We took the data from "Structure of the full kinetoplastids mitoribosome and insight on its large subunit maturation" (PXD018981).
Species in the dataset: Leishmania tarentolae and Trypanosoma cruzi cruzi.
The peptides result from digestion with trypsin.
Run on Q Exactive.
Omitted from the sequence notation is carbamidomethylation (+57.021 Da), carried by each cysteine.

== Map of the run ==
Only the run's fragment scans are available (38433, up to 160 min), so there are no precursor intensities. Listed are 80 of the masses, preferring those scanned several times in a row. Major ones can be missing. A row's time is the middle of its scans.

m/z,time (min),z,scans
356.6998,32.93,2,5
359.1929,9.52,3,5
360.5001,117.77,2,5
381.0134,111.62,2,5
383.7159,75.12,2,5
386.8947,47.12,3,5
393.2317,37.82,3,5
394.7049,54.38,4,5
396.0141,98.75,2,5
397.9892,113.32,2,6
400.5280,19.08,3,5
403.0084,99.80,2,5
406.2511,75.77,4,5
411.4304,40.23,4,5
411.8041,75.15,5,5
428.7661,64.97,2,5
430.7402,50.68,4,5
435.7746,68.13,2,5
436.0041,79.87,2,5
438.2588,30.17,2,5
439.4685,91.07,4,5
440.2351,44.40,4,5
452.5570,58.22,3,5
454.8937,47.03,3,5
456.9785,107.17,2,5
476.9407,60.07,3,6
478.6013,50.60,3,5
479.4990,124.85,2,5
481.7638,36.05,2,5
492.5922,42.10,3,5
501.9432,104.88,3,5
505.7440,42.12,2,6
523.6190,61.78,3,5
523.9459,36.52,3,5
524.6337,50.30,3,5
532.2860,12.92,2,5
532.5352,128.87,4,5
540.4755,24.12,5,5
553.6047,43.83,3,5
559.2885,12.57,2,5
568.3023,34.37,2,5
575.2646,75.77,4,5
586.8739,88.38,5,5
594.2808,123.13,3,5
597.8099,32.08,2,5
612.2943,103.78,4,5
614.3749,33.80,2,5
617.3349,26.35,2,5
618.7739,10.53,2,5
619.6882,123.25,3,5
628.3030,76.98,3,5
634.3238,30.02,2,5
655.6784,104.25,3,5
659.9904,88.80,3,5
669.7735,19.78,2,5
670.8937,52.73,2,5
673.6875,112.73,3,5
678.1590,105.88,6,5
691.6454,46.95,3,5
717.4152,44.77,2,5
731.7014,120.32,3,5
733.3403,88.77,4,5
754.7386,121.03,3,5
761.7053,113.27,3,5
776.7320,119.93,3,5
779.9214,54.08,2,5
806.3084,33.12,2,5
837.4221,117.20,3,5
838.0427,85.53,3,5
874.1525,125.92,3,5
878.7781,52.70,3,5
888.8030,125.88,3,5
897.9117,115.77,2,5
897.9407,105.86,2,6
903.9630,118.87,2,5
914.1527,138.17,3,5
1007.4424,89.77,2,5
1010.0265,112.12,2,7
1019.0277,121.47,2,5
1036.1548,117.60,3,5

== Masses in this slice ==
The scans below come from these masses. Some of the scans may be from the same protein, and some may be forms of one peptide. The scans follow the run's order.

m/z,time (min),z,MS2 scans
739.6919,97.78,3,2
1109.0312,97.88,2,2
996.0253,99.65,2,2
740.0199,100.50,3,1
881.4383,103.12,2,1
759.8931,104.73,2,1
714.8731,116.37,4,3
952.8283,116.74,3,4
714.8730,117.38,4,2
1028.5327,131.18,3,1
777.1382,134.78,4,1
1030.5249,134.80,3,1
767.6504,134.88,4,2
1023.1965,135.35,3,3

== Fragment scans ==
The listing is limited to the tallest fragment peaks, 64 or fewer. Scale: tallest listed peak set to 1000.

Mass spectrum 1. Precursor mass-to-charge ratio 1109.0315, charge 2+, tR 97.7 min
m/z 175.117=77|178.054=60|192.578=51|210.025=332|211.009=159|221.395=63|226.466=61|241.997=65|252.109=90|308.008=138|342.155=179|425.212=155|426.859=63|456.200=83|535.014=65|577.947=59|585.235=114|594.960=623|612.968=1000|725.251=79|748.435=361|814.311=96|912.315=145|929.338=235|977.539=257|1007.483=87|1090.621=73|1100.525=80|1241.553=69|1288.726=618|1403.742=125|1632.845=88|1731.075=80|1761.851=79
Proposed sequence: FGHNENDDPTITQPLIYSR
Conf.: near certain
What each peak is:
m/z 175.117=77 <y1>|178.054=60 <n/a>|192.578=51 <n/a>|210.025=332 <n/a>|211.009=159 <n/a>|221.395=63 <n/a>|226.466=61 <n/a>|241.997=65 <n/a>|252.109=90 <internal-HN>|308.008=138 <n/a>|342.155=179 <b3>|425.212=155 <y3>|426.859=63 <n/a>|456.200=83 <b4>|535.014=65 <n/a>|577.947=59 <n/a>|585.235=114 <b5>|594.960=623 <n/a>|612.968=1000 <n/a>|725.251=79 <n/a>|748.435=361 <y6>|814.311=96 <b7>|912.315=145 <b8-NH3>|929.338=235 <b8>|977.539=257 <y8>|1007.483=87 <n/a>|1090.621=73 <y9>|1100.525=80 <parent-NH3^2>|1241.553=69 <n/a>|1288.726=618 <y11>|1403.742=125 <y12>|1632.845=88 <y14>|1731.075=80 <n/a>|1761.851=79 <y15>

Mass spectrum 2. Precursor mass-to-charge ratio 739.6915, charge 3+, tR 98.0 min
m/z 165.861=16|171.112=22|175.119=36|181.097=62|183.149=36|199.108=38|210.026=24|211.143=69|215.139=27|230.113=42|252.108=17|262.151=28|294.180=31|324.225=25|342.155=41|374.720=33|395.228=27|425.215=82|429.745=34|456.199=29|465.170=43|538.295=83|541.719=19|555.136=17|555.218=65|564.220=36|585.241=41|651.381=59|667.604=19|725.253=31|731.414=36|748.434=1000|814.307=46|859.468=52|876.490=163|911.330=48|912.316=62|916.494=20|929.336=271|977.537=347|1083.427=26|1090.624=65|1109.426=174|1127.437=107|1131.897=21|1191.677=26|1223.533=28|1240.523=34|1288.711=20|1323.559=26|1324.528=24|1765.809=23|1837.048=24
Same neutral mass as scan 1, in a different charge state and at about the same time. Recurring here: that scan's b7, b8, y1, y3, y6, y8, y9 and y11.
Proposed sequence: FGHNENDDPTITQPLIYSR
Conf.: near certain
What each peak is:
m/z 165.861=16 <n/a>|171.112=22 <internal-PT-CO>|175.119=36 <y1>|181.097=62 <internal-PT-H2O>|183.149=36 <internal-PL-CO>|199.108=38 <internal-PT>|210.026=24 <n/a>|211.143=69 <internal-PL>|215.139=27 <internal-TI>|230.113=42 <internal-TQ>|252.108=17 <internal-HN>|262.151=28 <y2>|294.180=31 <n/a>|324.225=25 <internal-PLI>|342.155=41 <b3>|374.720=33 <y6^2>|395.228=27 <n/a>|425.215=82 <y3>|429.745=34 <y7-H2O^2>|456.199=29 <b4>|465.170=43 <b8^2>|538.295=83 <y4>|541.719=19 <n/a>|555.136=17 <n/a>|555.218=65 <b10-H2O^2>|564.220=36 <b10^2>|585.241=41 <b5>|651.381=59 <y5>|667.604=19 <n/a>|725.253=31 <n/a>|731.414=36 <y6-NH3>|748.434=1000 <y6>|814.307=46 <b7>|859.468=52 <y7-NH3>|876.490=163 <y7>|911.330=48 <b8-H2O>|912.316=62 <b8-NH3>|916.494=20 <n/a>|929.336=271 <b8>|977.537=347 <y8>|1083.427=26 <n/a>|1090.624=65 <y9>|1109.426=174 <b10-H2O>|1127.437=107 <b10>|1131.897=21 <n/a>|1191.677=26 <y10>|1223.533=28 <n/a>|1240.523=34 <b11>|1288.711=20 <y11>|1323.559=26 <b12-H2O>|1324.528=24 <b12-NH3>|1765.809=23 <n/a>|1837.048=24 <n/a>

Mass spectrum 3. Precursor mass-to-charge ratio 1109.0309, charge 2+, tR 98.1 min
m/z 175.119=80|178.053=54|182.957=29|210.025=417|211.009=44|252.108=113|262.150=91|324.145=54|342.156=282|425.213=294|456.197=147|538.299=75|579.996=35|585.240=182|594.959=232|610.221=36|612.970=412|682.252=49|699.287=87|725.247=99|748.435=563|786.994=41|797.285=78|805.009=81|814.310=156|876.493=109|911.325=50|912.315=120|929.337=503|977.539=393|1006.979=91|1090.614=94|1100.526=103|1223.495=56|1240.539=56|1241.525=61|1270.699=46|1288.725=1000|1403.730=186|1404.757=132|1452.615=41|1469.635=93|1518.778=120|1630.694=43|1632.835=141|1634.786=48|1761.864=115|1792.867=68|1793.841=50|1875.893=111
Same precursor as scan 1 and at about the same time. Recurring here: that scan's y1, y3, y6, y8, y9, y11, y14 and y15.
Proposed sequence: FGHNENDDPTITQPLIYSR
Conf.: near certain
What each peak is:
m/z 175.119=80 <y1>|178.053=54 <n/a>|182.957=29 <n/a>|210.025=417 <n/a>|211.009=44 <n/a>|252.108=113 <internal-HN>|262.150=91 <y2>|324.145=54 <b3-H2O>|342.156=282 <b3>|425.213=294 <y3>|456.197=147 <b4>|538.299=75 <y4>|579.996=35 <n/a>|585.240=182 <b5>|594.959=232 <n/a>|610.221=36 <n/a>|612.970=412 <n/a>|682.252=49 <b6-NH3>|699.287=87 <b6>|725.247=99 <n/a>|748.435=563 <y6>|786.994=41 <n/a>|797.285=78 <b7-NH3>|805.009=81 <n/a>|814.310=156 <b7>|876.493=109 <y7>|911.325=50 <b8-H2O>|912.315=120 <b8-NH3>|929.337=503 <b8>|977.539=393 <y8>|1006.979=91 <y17^2>|1090.614=94 <y9>|1100.526=103 <parent-NH3^2>|1223.495=56 <b11-NH3>|1240.539=56 <n/a>|1241.525=61 <n/a>|1270.699=46 <y11-H2O>|1288.725=1000 <y11>|1403.730=186 <n/a>|1404.757=132 <n/a>|1452.615=41 <b13-NH3>|1469.635=93 <b13>|1518.778=120 <y13>|1630.694=43 <n/a>|1632.835=141 <y14>|1634.786=48 <n/a>|1761.864=115 <y15>|1792.867=68 <b16>|1793.841=50 <n/a>|1875.893=111 <y16>

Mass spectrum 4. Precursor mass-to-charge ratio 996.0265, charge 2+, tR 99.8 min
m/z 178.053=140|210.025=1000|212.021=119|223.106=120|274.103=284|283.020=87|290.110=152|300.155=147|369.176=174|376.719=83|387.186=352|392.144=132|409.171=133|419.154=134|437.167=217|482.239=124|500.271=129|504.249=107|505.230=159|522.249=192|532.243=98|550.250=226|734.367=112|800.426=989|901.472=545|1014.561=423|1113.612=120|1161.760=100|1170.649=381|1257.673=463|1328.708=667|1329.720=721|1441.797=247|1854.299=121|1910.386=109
Proposed sequence: YSGELIASGVITPQQQTAK
Conf.: near certain
What each peak is:
m/z 178.053=140 <n/a>|210.025=1000 <n/a>|212.021=119 <n/a>|223.106=120 <a2>|274.103=284 <internal-SGE>|283.020=87 <n/a>|290.110=152 <b3-H2O>|300.155=147 <internal-GEL>|369.176=174 <n/a>|376.719=83 <n/a>|387.186=352 <internal-SGEL>|392.144=132 <n/a>|409.171=133 <a4>|419.154=134 <b4-H2O>|437.167=217 <b4>|482.239=124 <internal-PQQQ>|500.271=129 <n/a>|504.249=107 <n/a>|505.230=159 <n/a>|522.249=192 <n/a>|532.243=98 <b5-H2O>|550.250=226 <b5>|734.367=112 <b7>|800.426=989 <y7>|901.472=545 <y8>|1014.561=423 <y9>|1113.612=120 <y10>|1161.760=100 <n/a>|1170.649=381 <y11>|1257.673=463 <y12>|1328.708=667 <y13>|1329.720=721 <y13 isotope>|1441.797=247 <y14>|1854.299=121 <n/a>|1910.386=109 <n/a>

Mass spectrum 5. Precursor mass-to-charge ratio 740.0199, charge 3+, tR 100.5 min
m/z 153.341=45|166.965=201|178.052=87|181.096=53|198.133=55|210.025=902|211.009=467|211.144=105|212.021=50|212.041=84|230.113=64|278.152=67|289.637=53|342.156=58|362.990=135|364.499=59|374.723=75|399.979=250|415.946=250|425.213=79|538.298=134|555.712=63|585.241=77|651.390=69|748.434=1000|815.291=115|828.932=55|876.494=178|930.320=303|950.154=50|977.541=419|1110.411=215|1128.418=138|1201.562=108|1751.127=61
Compared with scan 2, this peptide measures about 0.99 Da heavier. Recurring here: scan 2's b3, b5, y3, y4, y6, y6^2, y7 and y8. Moved by the same mass: that scan's b7 to 815.291, b8 to 930.320, b10 to 1128.418.
Proposed sequence: FGHNEN(deam)DDPTITQPLIYSR
Conf.: very likely
Also possible: FGHN(deam)ENDDPTITQPLIYSR (long shot)
What each peak is (top candidate):
m/z 153.341=45 <n/a>|166.965=201 <n/a>|178.052=87 <n/a>|181.096=53 <n/a>|198.133=55 <n/a>|210.025=902 <n/a>|211.009=467 <n/a>|211.144=105 <internal-PL>|212.021=50 <n/a>|212.041=84 <n/a>|230.113=64 <internal-TQ>|278.152=67 <n/a>|289.637=53 <n/a>|342.156=58 <b3>|362.990=135 <n/a>|364.499=59 <n/a>|374.723=75 <y6^2>|399.979=250 <n/a>|415.946=250 <n/a>|425.213=79 <y3>|538.298=134 <y4>|555.712=63 <b10-H2O^2>|585.241=77 <b5>|651.390=69 <n/a>|748.434=1000 <y6>|815.291=115 <b7>|828.932=55 <n/a>|876.494=178 <y7>|930.320=303 <b8>|950.154=50 <n/a>|977.541=419 <y8>|1110.411=215 <b10-H2O>|1128.418=138 <b10>|1201.562=108 <n/a>|1751.127=61 <n/a>

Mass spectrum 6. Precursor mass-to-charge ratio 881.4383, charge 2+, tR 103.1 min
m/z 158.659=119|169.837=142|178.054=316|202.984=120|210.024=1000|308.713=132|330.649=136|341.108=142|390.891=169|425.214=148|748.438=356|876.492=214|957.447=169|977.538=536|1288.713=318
Compared with scan 3, this peptide measures about 455.19 Da lighter. The peaks in common include that scan's y3, y6, y7, y8 and y11.
Proposed sequence: ENDDPTITQPLIYSR
Conf.: very likely
What each peak is:
m/z 158.659=119 <n/a>|169.837=142 <n/a>|178.054=316 <n/a>|202.984=120 <n/a>|210.024=1000 <n/a>|308.713=132 <n/a>|330.649=136 <n/a>|341.108=142 <b3-H2O>|390.891=169 <n/a>|425.214=148 <y3>|748.438=356 <y6>|876.492=214 <y7>|957.447=169 <n/a>|977.538=536 <y8>|1288.713=318 <y11>

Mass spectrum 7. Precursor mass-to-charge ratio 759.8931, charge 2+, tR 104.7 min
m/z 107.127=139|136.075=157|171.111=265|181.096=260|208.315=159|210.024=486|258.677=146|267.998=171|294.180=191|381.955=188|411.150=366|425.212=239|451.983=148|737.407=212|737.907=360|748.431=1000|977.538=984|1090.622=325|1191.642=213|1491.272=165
Against scan 6, the neutral mass is about 243.09 Da lighter. Shared peaks include that scan's y3, y6 and y8.
Proposed sequence: DDPTITQPLIYSR
Conf.: very likely
What each peak is:
m/z 107.127=139 <n/a>|136.075=157 <imm. Y>|171.111=265 <n/a>|181.096=260 <n/a>|208.315=159 <n/a>|210.024=486 <n/a>|258.677=146 <n/a>|267.998=171 <n/a>|294.180=191 <n/a>|381.955=188 <n/a>|411.150=366 <b4-H2O>|425.212=239 <y3>|451.983=148 <n/a>|737.407=212 <n/a>|737.907=360 <n/a>|748.431=1000 <y6>|977.538=984 <y8>|1090.622=325 <y9>|1191.642=213 <n/a>|1491.272=165 <n/a>

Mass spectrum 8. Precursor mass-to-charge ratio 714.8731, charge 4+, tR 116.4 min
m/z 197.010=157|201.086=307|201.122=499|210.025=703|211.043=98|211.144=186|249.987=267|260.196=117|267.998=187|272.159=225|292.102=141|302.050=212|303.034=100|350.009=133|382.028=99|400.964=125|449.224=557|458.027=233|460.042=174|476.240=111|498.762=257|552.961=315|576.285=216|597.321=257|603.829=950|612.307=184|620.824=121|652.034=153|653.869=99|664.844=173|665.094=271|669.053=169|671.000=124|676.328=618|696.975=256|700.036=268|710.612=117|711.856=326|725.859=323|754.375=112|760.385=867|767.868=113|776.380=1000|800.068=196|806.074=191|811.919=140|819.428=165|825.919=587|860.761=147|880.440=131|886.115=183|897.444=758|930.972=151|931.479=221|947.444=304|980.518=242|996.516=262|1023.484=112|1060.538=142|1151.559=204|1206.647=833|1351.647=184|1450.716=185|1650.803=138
Proposed sequence: SIAEKGRYGNFQAEVPLVHYSSYLK
Conf.: near certain
What each peak is:
m/z 197.010=157 <n/a>|201.086=307 <internal-AE>|201.122=499 <b2>|210.025=703 <n/a>|211.043=98 <n/a>|211.144=186 <internal-PL>|249.987=267 <n/a>|260.196=117 <y2>|267.998=187 <n/a>|272.159=225 <b3>|292.102=141 <n/a>|302.050=212 <n/a>|303.034=100 <n/a>|350.009=133 <n/a>|382.028=99 <n/a>|400.964=125 <n/a>|449.224=557 <y7^2>|458.027=233 <n/a>|460.042=174 <n/a>|476.240=111 <n/a>|498.762=257 <y8^2>|552.961=315 <n/a>|576.285=216 <n/a>|597.321=257 <y5>|603.829=950 <y10^2>|612.307=184 <b11^2>|620.824=121 <n/a>|652.034=153 <n/a>|653.869=99 <n/a>|664.844=173 <y23^4>|665.094=271 <y23^4 isotope>|669.053=169 <n/a>|671.000=124 <n/a>|676.328=618 <b12^2>|696.975=256 <n/a>|700.036=268 <n/a>|710.612=117 <parent-NH3^4>|711.856=326 <b13^2>|725.859=323 <n/a>|754.375=112 <n/a>|760.385=867 <y6>|767.868=113 <b14-NH3^2>|776.380=1000 <b14^2>|800.068=196 <n/a>|806.074=191 <n/a>|811.919=140 <n/a>|819.428=165 <y21^3>|825.919=587 <b15^2>|860.761=147 <n/a>|880.440=131 <n/a>|886.115=183 <y23^3>|897.444=758 <y7>|930.972=151 <b17^2>|931.479=221 <b17^2 isotope>|947.444=304 <n/a>|980.518=242 <b18^2>|996.516=262 <y8>|1023.484=112 <n/a>|1060.538=142 <n/a>|1151.559=204 <n/a>|1206.647=833 <y10>|1351.647=184 <n/a>|1450.716=185 <n/a>|1650.803=138 <b15>

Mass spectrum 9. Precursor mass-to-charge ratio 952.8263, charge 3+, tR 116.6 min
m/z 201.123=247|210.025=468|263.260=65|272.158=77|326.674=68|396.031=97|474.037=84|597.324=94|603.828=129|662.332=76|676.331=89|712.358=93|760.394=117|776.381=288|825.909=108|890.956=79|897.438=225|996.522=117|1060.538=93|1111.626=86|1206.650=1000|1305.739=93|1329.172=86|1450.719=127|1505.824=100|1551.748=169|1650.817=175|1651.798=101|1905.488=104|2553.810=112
Same neutral mass as scan 8, in a different charge state and at about the same time. Recurring here: scan 8's b15, b15^2, y5, y6, y7, y8, y10 and y10^2.
Proposed sequence: SIAEKGRYGNFQAEVPLVHYSSYLK
Conf.: very likely
What each peak is:
m/z 201.123=247 <b2>|210.025=468 <n/a>|263.260=65 <n/a>|272.158=77 <b3>|326.674=68 <n/a>|396.031=97 <n/a>|474.037=84 <n/a>|597.324=94 <y5>|603.828=129 <y10^2>|662.332=76 <n/a>|676.331=89 <b12^2>|712.358=93 <n/a>|760.394=117 <y6>|776.381=288 <b14^2>|825.909=108 <b15^2>|890.956=79 <y15^2>|897.438=225 <y7>|996.522=117 <y8>|1060.538=93 <n/a>|1111.626=86 <n/a>|1206.650=1000 <y10>|1305.739=93 <y11>|1329.172=86 <n/a>|1450.719=127 <n/a>|1505.824=100 <y13>|1551.748=169 <b14>|1650.817=175 <b15>|1651.798=101 <n/a>|1905.488=104 <n/a>|2553.810=112 <n/a>

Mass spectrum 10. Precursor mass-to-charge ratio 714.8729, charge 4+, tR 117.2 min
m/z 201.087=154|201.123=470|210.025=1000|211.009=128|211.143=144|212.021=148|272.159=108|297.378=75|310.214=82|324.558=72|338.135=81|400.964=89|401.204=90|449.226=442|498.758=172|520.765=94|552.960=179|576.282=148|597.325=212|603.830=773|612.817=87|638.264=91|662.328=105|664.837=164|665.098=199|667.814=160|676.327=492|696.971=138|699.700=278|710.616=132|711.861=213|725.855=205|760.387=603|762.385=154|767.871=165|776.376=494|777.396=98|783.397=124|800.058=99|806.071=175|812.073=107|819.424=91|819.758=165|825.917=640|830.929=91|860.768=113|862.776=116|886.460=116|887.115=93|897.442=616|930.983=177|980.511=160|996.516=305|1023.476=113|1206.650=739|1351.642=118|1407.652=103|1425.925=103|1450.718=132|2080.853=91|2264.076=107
Same precursor as scan 8. Shared peaks include scan 8's y7, y7^2, y8, y8^2, y10, y10^2, y21^3 and y23^4.
Proposed sequence: SIAEKGRYGNFQAEVPLVHYSSYLK
Conf.: very likely
What each peak is:
m/z 201.087=154 <internal-AE>|201.123=470 <b2>|210.025=1000 <n/a>|211.009=128 <n/a>|211.143=144 <internal-PL>|212.021=148 <n/a>|272.159=108 <b3>|297.378=75 <n/a>|310.214=82 <internal-VPL>|324.558=72 <n/a>|338.135=81 <internal-YSS>|400.964=89 <n/a>|401.204=90 <b4>|449.226=442 <y7^2>|498.758=172 <y8^2>|520.765=94 <n/a>|552.960=179 <n/a>|576.282=148 <n/a>|597.325=212 <y5>|603.830=773 <y10^2>|612.817=87 <n/a>|638.264=91 <n/a>|662.328=105 <n/a>|664.837=164 <y23^4>|665.098=199 <n/a>|667.814=160 <n/a>|676.327=492 <n/a>|696.971=138 <n/a>|699.700=278 <b19^3>|710.616=132 <parent-NH3^4>|711.861=213 <b13^2>|725.855=205 <n/a>|760.387=603 <y6>|762.385=154 <n/a>|767.871=165 <b14-NH3^2>|776.376=494 <b14^2>|777.396=98 <n/a>|783.397=124 <n/a>|800.058=99 <n/a>|806.071=175 <n/a>|812.073=107 <b22^3>|819.424=91 <y21^3>|819.758=165 <y21^3 isotope>|825.917=640 <b15^2>|830.929=91 <n/a>|860.768=113 <n/a>|862.776=116 <n/a>|886.460=116 <n/a>|887.115=93 <n/a>|897.442=616 <y7>|930.983=177 <b17^2>|980.511=160 <b18^2>|996.516=305 <y8>|1023.476=113 <n/a>|1206.650=739 <y10>|1351.642=118 <n/a>|1407.652=103 <n/a>|1425.925=103 <n/a>|1450.718=132 <n/a>|2080.853=91 <n/a>|2264.076=107 <n/a>

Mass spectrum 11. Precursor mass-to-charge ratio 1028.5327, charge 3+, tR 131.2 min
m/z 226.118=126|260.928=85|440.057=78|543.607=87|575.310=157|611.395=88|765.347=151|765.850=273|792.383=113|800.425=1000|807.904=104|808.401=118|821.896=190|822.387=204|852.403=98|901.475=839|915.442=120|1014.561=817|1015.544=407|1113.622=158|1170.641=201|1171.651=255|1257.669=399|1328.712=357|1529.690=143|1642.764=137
Relative to scan 4, this peptide measures about 1092.54 Da heavier. The peaks in common include that scan's y7, y8, y9, y10, y11, y12 and y13. Shifted by that mass: that scan's b4 to 1529.690 (b14 here), b5 to 1642.764 (b15 here).
Proposed sequence: ISAM(ox)GDLFNKYSGELIASGVITPQQQTAK
Conf.: very likely
What each peak is:
m/z 226.118=126 <internal-PQ>|260.928=85 <n/a>|440.057=78 <n/a>|543.607=87 <n/a>|575.310=157 <y5>|611.395=88 <n/a>|765.347=151 <b14^2>|765.850=273 <b14^2 isotope>|792.383=113 <n/a>|800.425=1000 <y7>|807.904=104 <n/a>|808.401=118 <n/a>|821.896=190 <b15^2>|822.387=204 <n/a>|852.403=98 <n/a>|901.475=839 <y8>|915.442=120 <n/a>|1014.561=817 <y9>|1015.544=407 <n/a>|1113.622=158 <y10>|1170.641=201 <y11>|1171.651=255 <y11 isotope>|1257.669=399 <y12>|1328.712=357 <y13>|1529.690=143 <b14>|1642.764=137 <b15>

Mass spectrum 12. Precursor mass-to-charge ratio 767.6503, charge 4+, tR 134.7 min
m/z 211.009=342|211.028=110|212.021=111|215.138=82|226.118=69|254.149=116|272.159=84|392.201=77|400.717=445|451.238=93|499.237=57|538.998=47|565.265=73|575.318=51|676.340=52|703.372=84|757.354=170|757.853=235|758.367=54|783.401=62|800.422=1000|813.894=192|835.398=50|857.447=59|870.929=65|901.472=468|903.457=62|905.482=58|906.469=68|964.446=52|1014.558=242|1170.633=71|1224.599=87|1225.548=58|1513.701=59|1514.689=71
Relative to scan 11, the neutral mass is about 16.00 Da lighter. Shared peaks include scan 11's y5, y7, y8, y9 and y11. Moved by the same mass, divided by the ion's charge: that scan's b14 to 1513.701, b14^2 to 757.354, b15^2 to 813.894.
Proposed sequence: ISAMGDLFNKYSGELIASGVITPQQQTAK
Conf.: very likely
What each peak is:
m/z 211.009=342 <n/a>|211.028=110 <n/a>|212.021=111 <n/a>|215.138=82 <internal-IT>|226.118=69 <internal-PQ>|254.149=116 <b3-H2O>|272.159=84 <b3>|392.201=77 <y7-NH3^2>|400.717=445 <y7^2>|451.238=93 <y8^2>|499.237=57 <n/a>|538.998=47 <n/a>|565.265=73 <n/a>|575.318=51 <y5>|676.340=52 <n/a>|703.372=84 <y6>|757.354=170 <b14^2>|757.853=235 <b14^2 isotope>|758.367=54 <n/a>|783.401=62 <y7-NH3>|800.422=1000 <y7>|813.894=192 <b15^2>|835.398=50 <b8>|857.447=59 <n/a>|870.929=65 <n/a>|901.472=468 <y8>|903.457=62 <n/a>|905.482=58 <y18-H2O^2>|906.469=68 <n/a>|964.446=52 <n/a>|1014.558=242 <y9>|1170.633=71 <y11>|1224.599=87 <n/a>|1225.548=58 <n/a>|1513.701=59 <b14>|1514.689=71 <n/a>

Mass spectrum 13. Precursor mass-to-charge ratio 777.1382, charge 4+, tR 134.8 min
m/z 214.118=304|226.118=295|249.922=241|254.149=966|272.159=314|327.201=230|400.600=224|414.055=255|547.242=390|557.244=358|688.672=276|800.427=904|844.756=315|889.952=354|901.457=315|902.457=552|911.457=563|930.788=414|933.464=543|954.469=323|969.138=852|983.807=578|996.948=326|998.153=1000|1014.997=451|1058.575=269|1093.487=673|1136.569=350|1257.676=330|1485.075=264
Proposed sequence: ISAMGDLFNKYSGELIASGVITPQQQTAK plus a potassium ion in place of a proton (+37.956 Da), site not determined
Conf.: toss-up
What each peak is:
m/z 214.118=304 <n/a>|226.118=295 <internal-PQ>|249.922=241 <n/a>|254.149=966 <b3-H2O>|272.159=314 <b3>|327.201=230 <n/a>|400.600=224 <n/a>|414.055=255 <n/a>|547.242=390 <n/a>|557.244=358 <b6-H2O>|688.672=276 <n/a>|800.427=904 <y7>|844.756=315 <n/a>|889.952=354 <y17^2>|901.457=315 <y8>|902.457=552 <n/a>|911.457=563 <n/a>|930.788=414 <n/a>|933.464=543 <y18^2>|954.469=323 <n/a>|969.138=852 <y27^3>|983.807=578 <n/a>|996.948=326 <b19^2>|998.153=1000 <y28^3>|1014.997=451 <y19^2>|1058.575=269 <n/a>|1093.487=673 <n/a>|1136.569=350 <n/a>|1257.676=330 <y12>|1485.075=264 <n/a>

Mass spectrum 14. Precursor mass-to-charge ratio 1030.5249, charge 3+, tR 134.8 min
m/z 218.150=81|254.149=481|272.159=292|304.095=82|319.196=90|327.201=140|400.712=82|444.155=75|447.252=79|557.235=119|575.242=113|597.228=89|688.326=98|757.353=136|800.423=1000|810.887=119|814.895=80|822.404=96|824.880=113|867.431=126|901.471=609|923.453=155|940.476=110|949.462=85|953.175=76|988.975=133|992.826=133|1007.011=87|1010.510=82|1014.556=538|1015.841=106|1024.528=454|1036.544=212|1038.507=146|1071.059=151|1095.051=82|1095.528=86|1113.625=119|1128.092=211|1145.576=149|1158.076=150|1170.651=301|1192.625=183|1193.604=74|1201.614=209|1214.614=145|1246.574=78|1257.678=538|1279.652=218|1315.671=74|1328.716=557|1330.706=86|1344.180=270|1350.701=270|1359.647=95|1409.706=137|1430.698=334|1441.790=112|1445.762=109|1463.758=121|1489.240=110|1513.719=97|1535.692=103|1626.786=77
Against scan 12, the neutral mass is about 21.98 Da heavier. The peaks in common include scan 12's b3, y7, y7^2, y8, y9 and y11. Moved by the same mass, divided by the ion's charge: that scan's b14 to 1535.692, b15^2 to 824.880.
Proposed sequence: ISAMGDLFNKYSGELIASGVITPQQQTAK with a sodium ion in place of a proton (+21.982 Da); the site is not settled
Conf.: very likely
What each peak is:
m/z 218.150=81 <y2>|254.149=481 <b3-H2O>|272.159=292 <b3>|304.095=82 <internal-MGD>|319.196=90 <y3>|327.201=140 <n/a>|400.712=82 <y7^2>|444.155=75 <n/a>|447.252=79 <y4>|557.235=119 <b6-H2O>|575.242=113 <b6>|597.228=89 <n/a>|688.326=98 <b7>|757.353=136 <n/a>|800.423=1000 <y7>|810.887=119 <n/a>|814.895=80 <n/a>|822.404=96 <n/a>|824.880=113 <b15^2>|867.431=126 <n/a>|901.471=609 <y8>|923.453=155 <n/a>|940.476=110 <n/a>|949.462=85 <n/a>|953.175=76 <n/a>|988.975=133 <b19^2>|992.826=133 <y28^3>|1007.011=87 <y19^2>|1010.510=82 <n/a>|1014.556=538 <y9>|1015.841=106 <n/a>|1024.528=454 <parent-H2O^3>|1036.544=212 <n/a>|1038.507=146 <b20^2>|1071.059=151 <y20^2>|1095.051=82 <b21^2>|1095.528=86 <n/a>|1113.625=119 <y10>|1128.092=211 <y21^2>|1145.576=149 <b22^2>|1158.076=150 <n/a>|1170.651=301 <y11>|1192.625=183 <y22-H2O^2>|1193.604=74 <n/a>|1201.614=209 <y22^2>|1214.614=145 <n/a>|1246.574=78 <n/a>|1257.678=538 <y12>|1279.652=218 <n/a>|1315.671=74 <y24^2>|1328.716=557 <y13>|1330.706=86 <n/a>|1344.180=270 <y25^2>|1350.701=270 <n/a>|1359.647=95 <n/a>|1409.706=137 <y26^2>|1430.698=334 <n/a>|1441.790=112 <y14>|1445.762=109 <n/a>|1463.758=121 <n/a>|1489.240=110 <n/a>|1513.719=97 <n/a>|1535.692=103 <b14>|1626.786=77 <n/a>

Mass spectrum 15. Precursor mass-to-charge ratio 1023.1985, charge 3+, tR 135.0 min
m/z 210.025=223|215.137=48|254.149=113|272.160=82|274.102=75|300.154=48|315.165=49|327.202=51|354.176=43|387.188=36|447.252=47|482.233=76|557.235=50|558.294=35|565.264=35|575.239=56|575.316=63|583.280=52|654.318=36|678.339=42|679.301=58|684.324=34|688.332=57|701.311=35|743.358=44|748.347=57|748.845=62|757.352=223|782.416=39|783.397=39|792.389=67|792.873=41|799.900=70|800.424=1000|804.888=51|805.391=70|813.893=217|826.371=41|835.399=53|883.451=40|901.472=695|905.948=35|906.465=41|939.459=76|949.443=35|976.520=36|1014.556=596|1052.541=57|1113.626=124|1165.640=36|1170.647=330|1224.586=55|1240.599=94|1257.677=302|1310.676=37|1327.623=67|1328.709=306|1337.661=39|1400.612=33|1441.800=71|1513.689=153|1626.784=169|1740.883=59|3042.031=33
The same neutral mass as scan 12, in a different charge state and at about the same time. The peaks in common include scan 12's b14, b14^2, b15^2, y5, y7, y8, y9 and y11.
Proposed sequence: ISAMGDLFNKYSGELIASGVITPQQQTAK
Conf.: near certain
What each peak is:
m/z 210.025=223 <n/a>|215.137=48 <internal-IT>|254.149=113 <b3-H2O>|272.160=82 <b3>|274.102=75 <internal-SGE>|300.154=48 <internal-GEL>|315.165=49 <internal-ASGV>|327.202=51 <n/a>|354.176=43 <internal-PQQ>|387.188=36 <internal-SGEL>|447.252=47 <y4>|482.233=76 <internal-PQQQ>|557.235=50 <b6-H2O>|558.294=35 <n/a>|565.264=35 <n/a>|575.239=56 <n/a>|575.316=63 <y5>|583.280=52 <internal-PQQQT>|654.318=36 <internal-PQQQTA>|678.339=42 <n/a>|679.301=58 <n/a>|684.324=34 <b13-NH3^2>|688.332=57 <b7>|701.311=35 <n/a>|743.358=44 <n/a>|748.347=57 <b14-H2O^2>|748.845=62 <b14-NH3^2>|757.352=223 <b14^2>|782.416=39 <y7-H2O>|783.397=39 <y7-NH3>|792.389=67 <n/a>|792.873=41 <n/a>|799.900=70 <n/a>|800.424=1000 <y7>|804.888=51 <b15-H2O^2>|805.391=70 <b15-H2O^2 isotope>|813.893=217 <b15^2>|826.371=41 <n/a>|835.399=53 <b8>|883.451=40 <n/a>|901.472=695 <y8>|905.948=35 <b17^2>|906.465=41 <n/a>|939.459=76 <n/a>|949.443=35 <b9>|976.520=36 <n/a>|1014.556=596 <y9>|1052.541=57 <n/a>|1113.626=124 <y10>|1165.640=36 <n/a>|1170.647=330 <y11>|1224.586=55 <n/a>|1240.599=94 <b11>|1257.677=302 <y12>|1310.676=37 <n/a>|1327.623=67 <b12>|1328.709=306 <y13>|1337.661=39 <n/a>|1400.612=33 <n/a>|1441.800=71 <y14>|1513.689=153 <b14>|1626.784=169 <b15>|1740.883=59 <n/a>|3042.031=33 <n/a>

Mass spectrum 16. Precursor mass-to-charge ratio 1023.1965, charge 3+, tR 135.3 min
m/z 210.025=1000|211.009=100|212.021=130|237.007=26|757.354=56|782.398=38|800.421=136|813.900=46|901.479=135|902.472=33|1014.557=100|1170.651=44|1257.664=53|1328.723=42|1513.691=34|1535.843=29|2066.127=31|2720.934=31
Same neutral mass as scan 12, in a different charge state. Shared peaks include that scan's b14, b14^2, b15^2, y7, y8, y9 and y11.
Proposed sequence: ISAMGDLFNKYSGELIASGVITPQQQTAK
Conf.: very likely
What each peak is:
m/z 210.025=1000 <n/a>|211.009=100 <n/a>|212.021=130 <n/a>|237.007=26 <n/a>|757.354=56 <b14^2>|782.398=38 <n/a>|800.421=136 <y7>|813.900=46 <b15^2>|901.479=135 <y8>|902.472=33 <n/a>|1014.557=100 <y9>|1170.651=44 <y11>|1257.664=53 <y12>|1328.723=42 <y13>|1513.691=34 <b14>|1535.843=29 <n/a>|2066.127=31 <n/a>|2720.934=31 <n/a>

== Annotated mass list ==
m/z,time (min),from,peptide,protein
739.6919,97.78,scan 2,FGHNENDDPTITQPLIYSR,oxoglutarate dehydrogenase (succinyl-transferring) (A0A2V2WJP5)
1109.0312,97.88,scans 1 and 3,FGHNENDDPTITQPLIYSR,oxoglutarate dehydrogenase (succinyl-transferring) (A0A2V2WJP5)
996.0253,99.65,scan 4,YSGELIASGVITPQQQTAK,oxoglutarate dehydrogenase (succinyl-transferring) (A0A2V2WJP5)
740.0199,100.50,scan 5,FGHNEN(deam)DDPTITQPLIYSR (site uncertain),oxoglutarate dehydrogenase (succinyl-transferring) (A0A2V2WJP5)
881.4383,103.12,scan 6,ENDDPTITQPLIYSR,oxoglutarate dehydrogenase (succinyl-transferring) (A0A2V2WJP5)
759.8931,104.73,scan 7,DDPTITQPLIYSR,oxoglutarate dehydrogenase (succinyl-transferring) (A0A2V2WJP5)
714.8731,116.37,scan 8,SIAEKGRYGNFQAEVPLVHYSSYLK,oxoglutarate dehydrogenase (succinyl-transferring) (A0A2V2WJP5)
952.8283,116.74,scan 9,SIAEKGRYGNFQAEVPLVHYSSYLK,oxoglutarate dehydrogenase (succinyl-transferring) (A0A2V2WJP5)
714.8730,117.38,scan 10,SIAEKGRYGNFQAEVPLVHYSSYLK,oxoglutarate dehydrogenase (succinyl-transferring) (A0A2V2WJP5)
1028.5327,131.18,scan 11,ISAM(ox)GDLFNKYSGELIASGVITPQQQTAK,oxoglutarate dehydrogenase (succinyl-transferring) (A0A2V2WJP5)
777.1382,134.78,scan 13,ISAMGDLFNKYSGELIASGVITPQQQTAK + a potassium ion in place of a proton (+37.956 Da) (site open) (only a guess),"oxoglutarate dehydrogenase (succinyl-transferring) (A0A2V2WJP5), if the peptide is right"
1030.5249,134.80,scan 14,ISAMGDLFNKYSGELIASGVITPQQQTAK with a sodium ion in place of a proton (+21.982 Da); the site is not settled,oxoglutarate dehydrogenase (succinyl-transferring) (A0A2V2WJP5)
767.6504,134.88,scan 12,ISAMGDLFNKYSGELIASGVITPQQQTAK,oxoglutarate dehydrogenase (succinyl-transferring) (A0A2V2WJP5)
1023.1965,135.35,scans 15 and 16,ISAMGDLFNKYSGELIASGVITPQQQTAK,oxoglutarate dehydrogenase (succinyl-transferring) (A0A2V2WJP5)

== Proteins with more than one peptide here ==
- Scans 1, 2, 3, 4, 5, 6, 7, 8, 9, 10, 11, 12, 14, 15 and 16: 6 peptides of oxoglutarate dehydrogenase (succinyl-transferring) (C3747_85g203, A0A2V2WJP5, Trypanosoma cruzi). These scans cover residues 514-586 of its 1006 residues. Scan 13 may belong here too.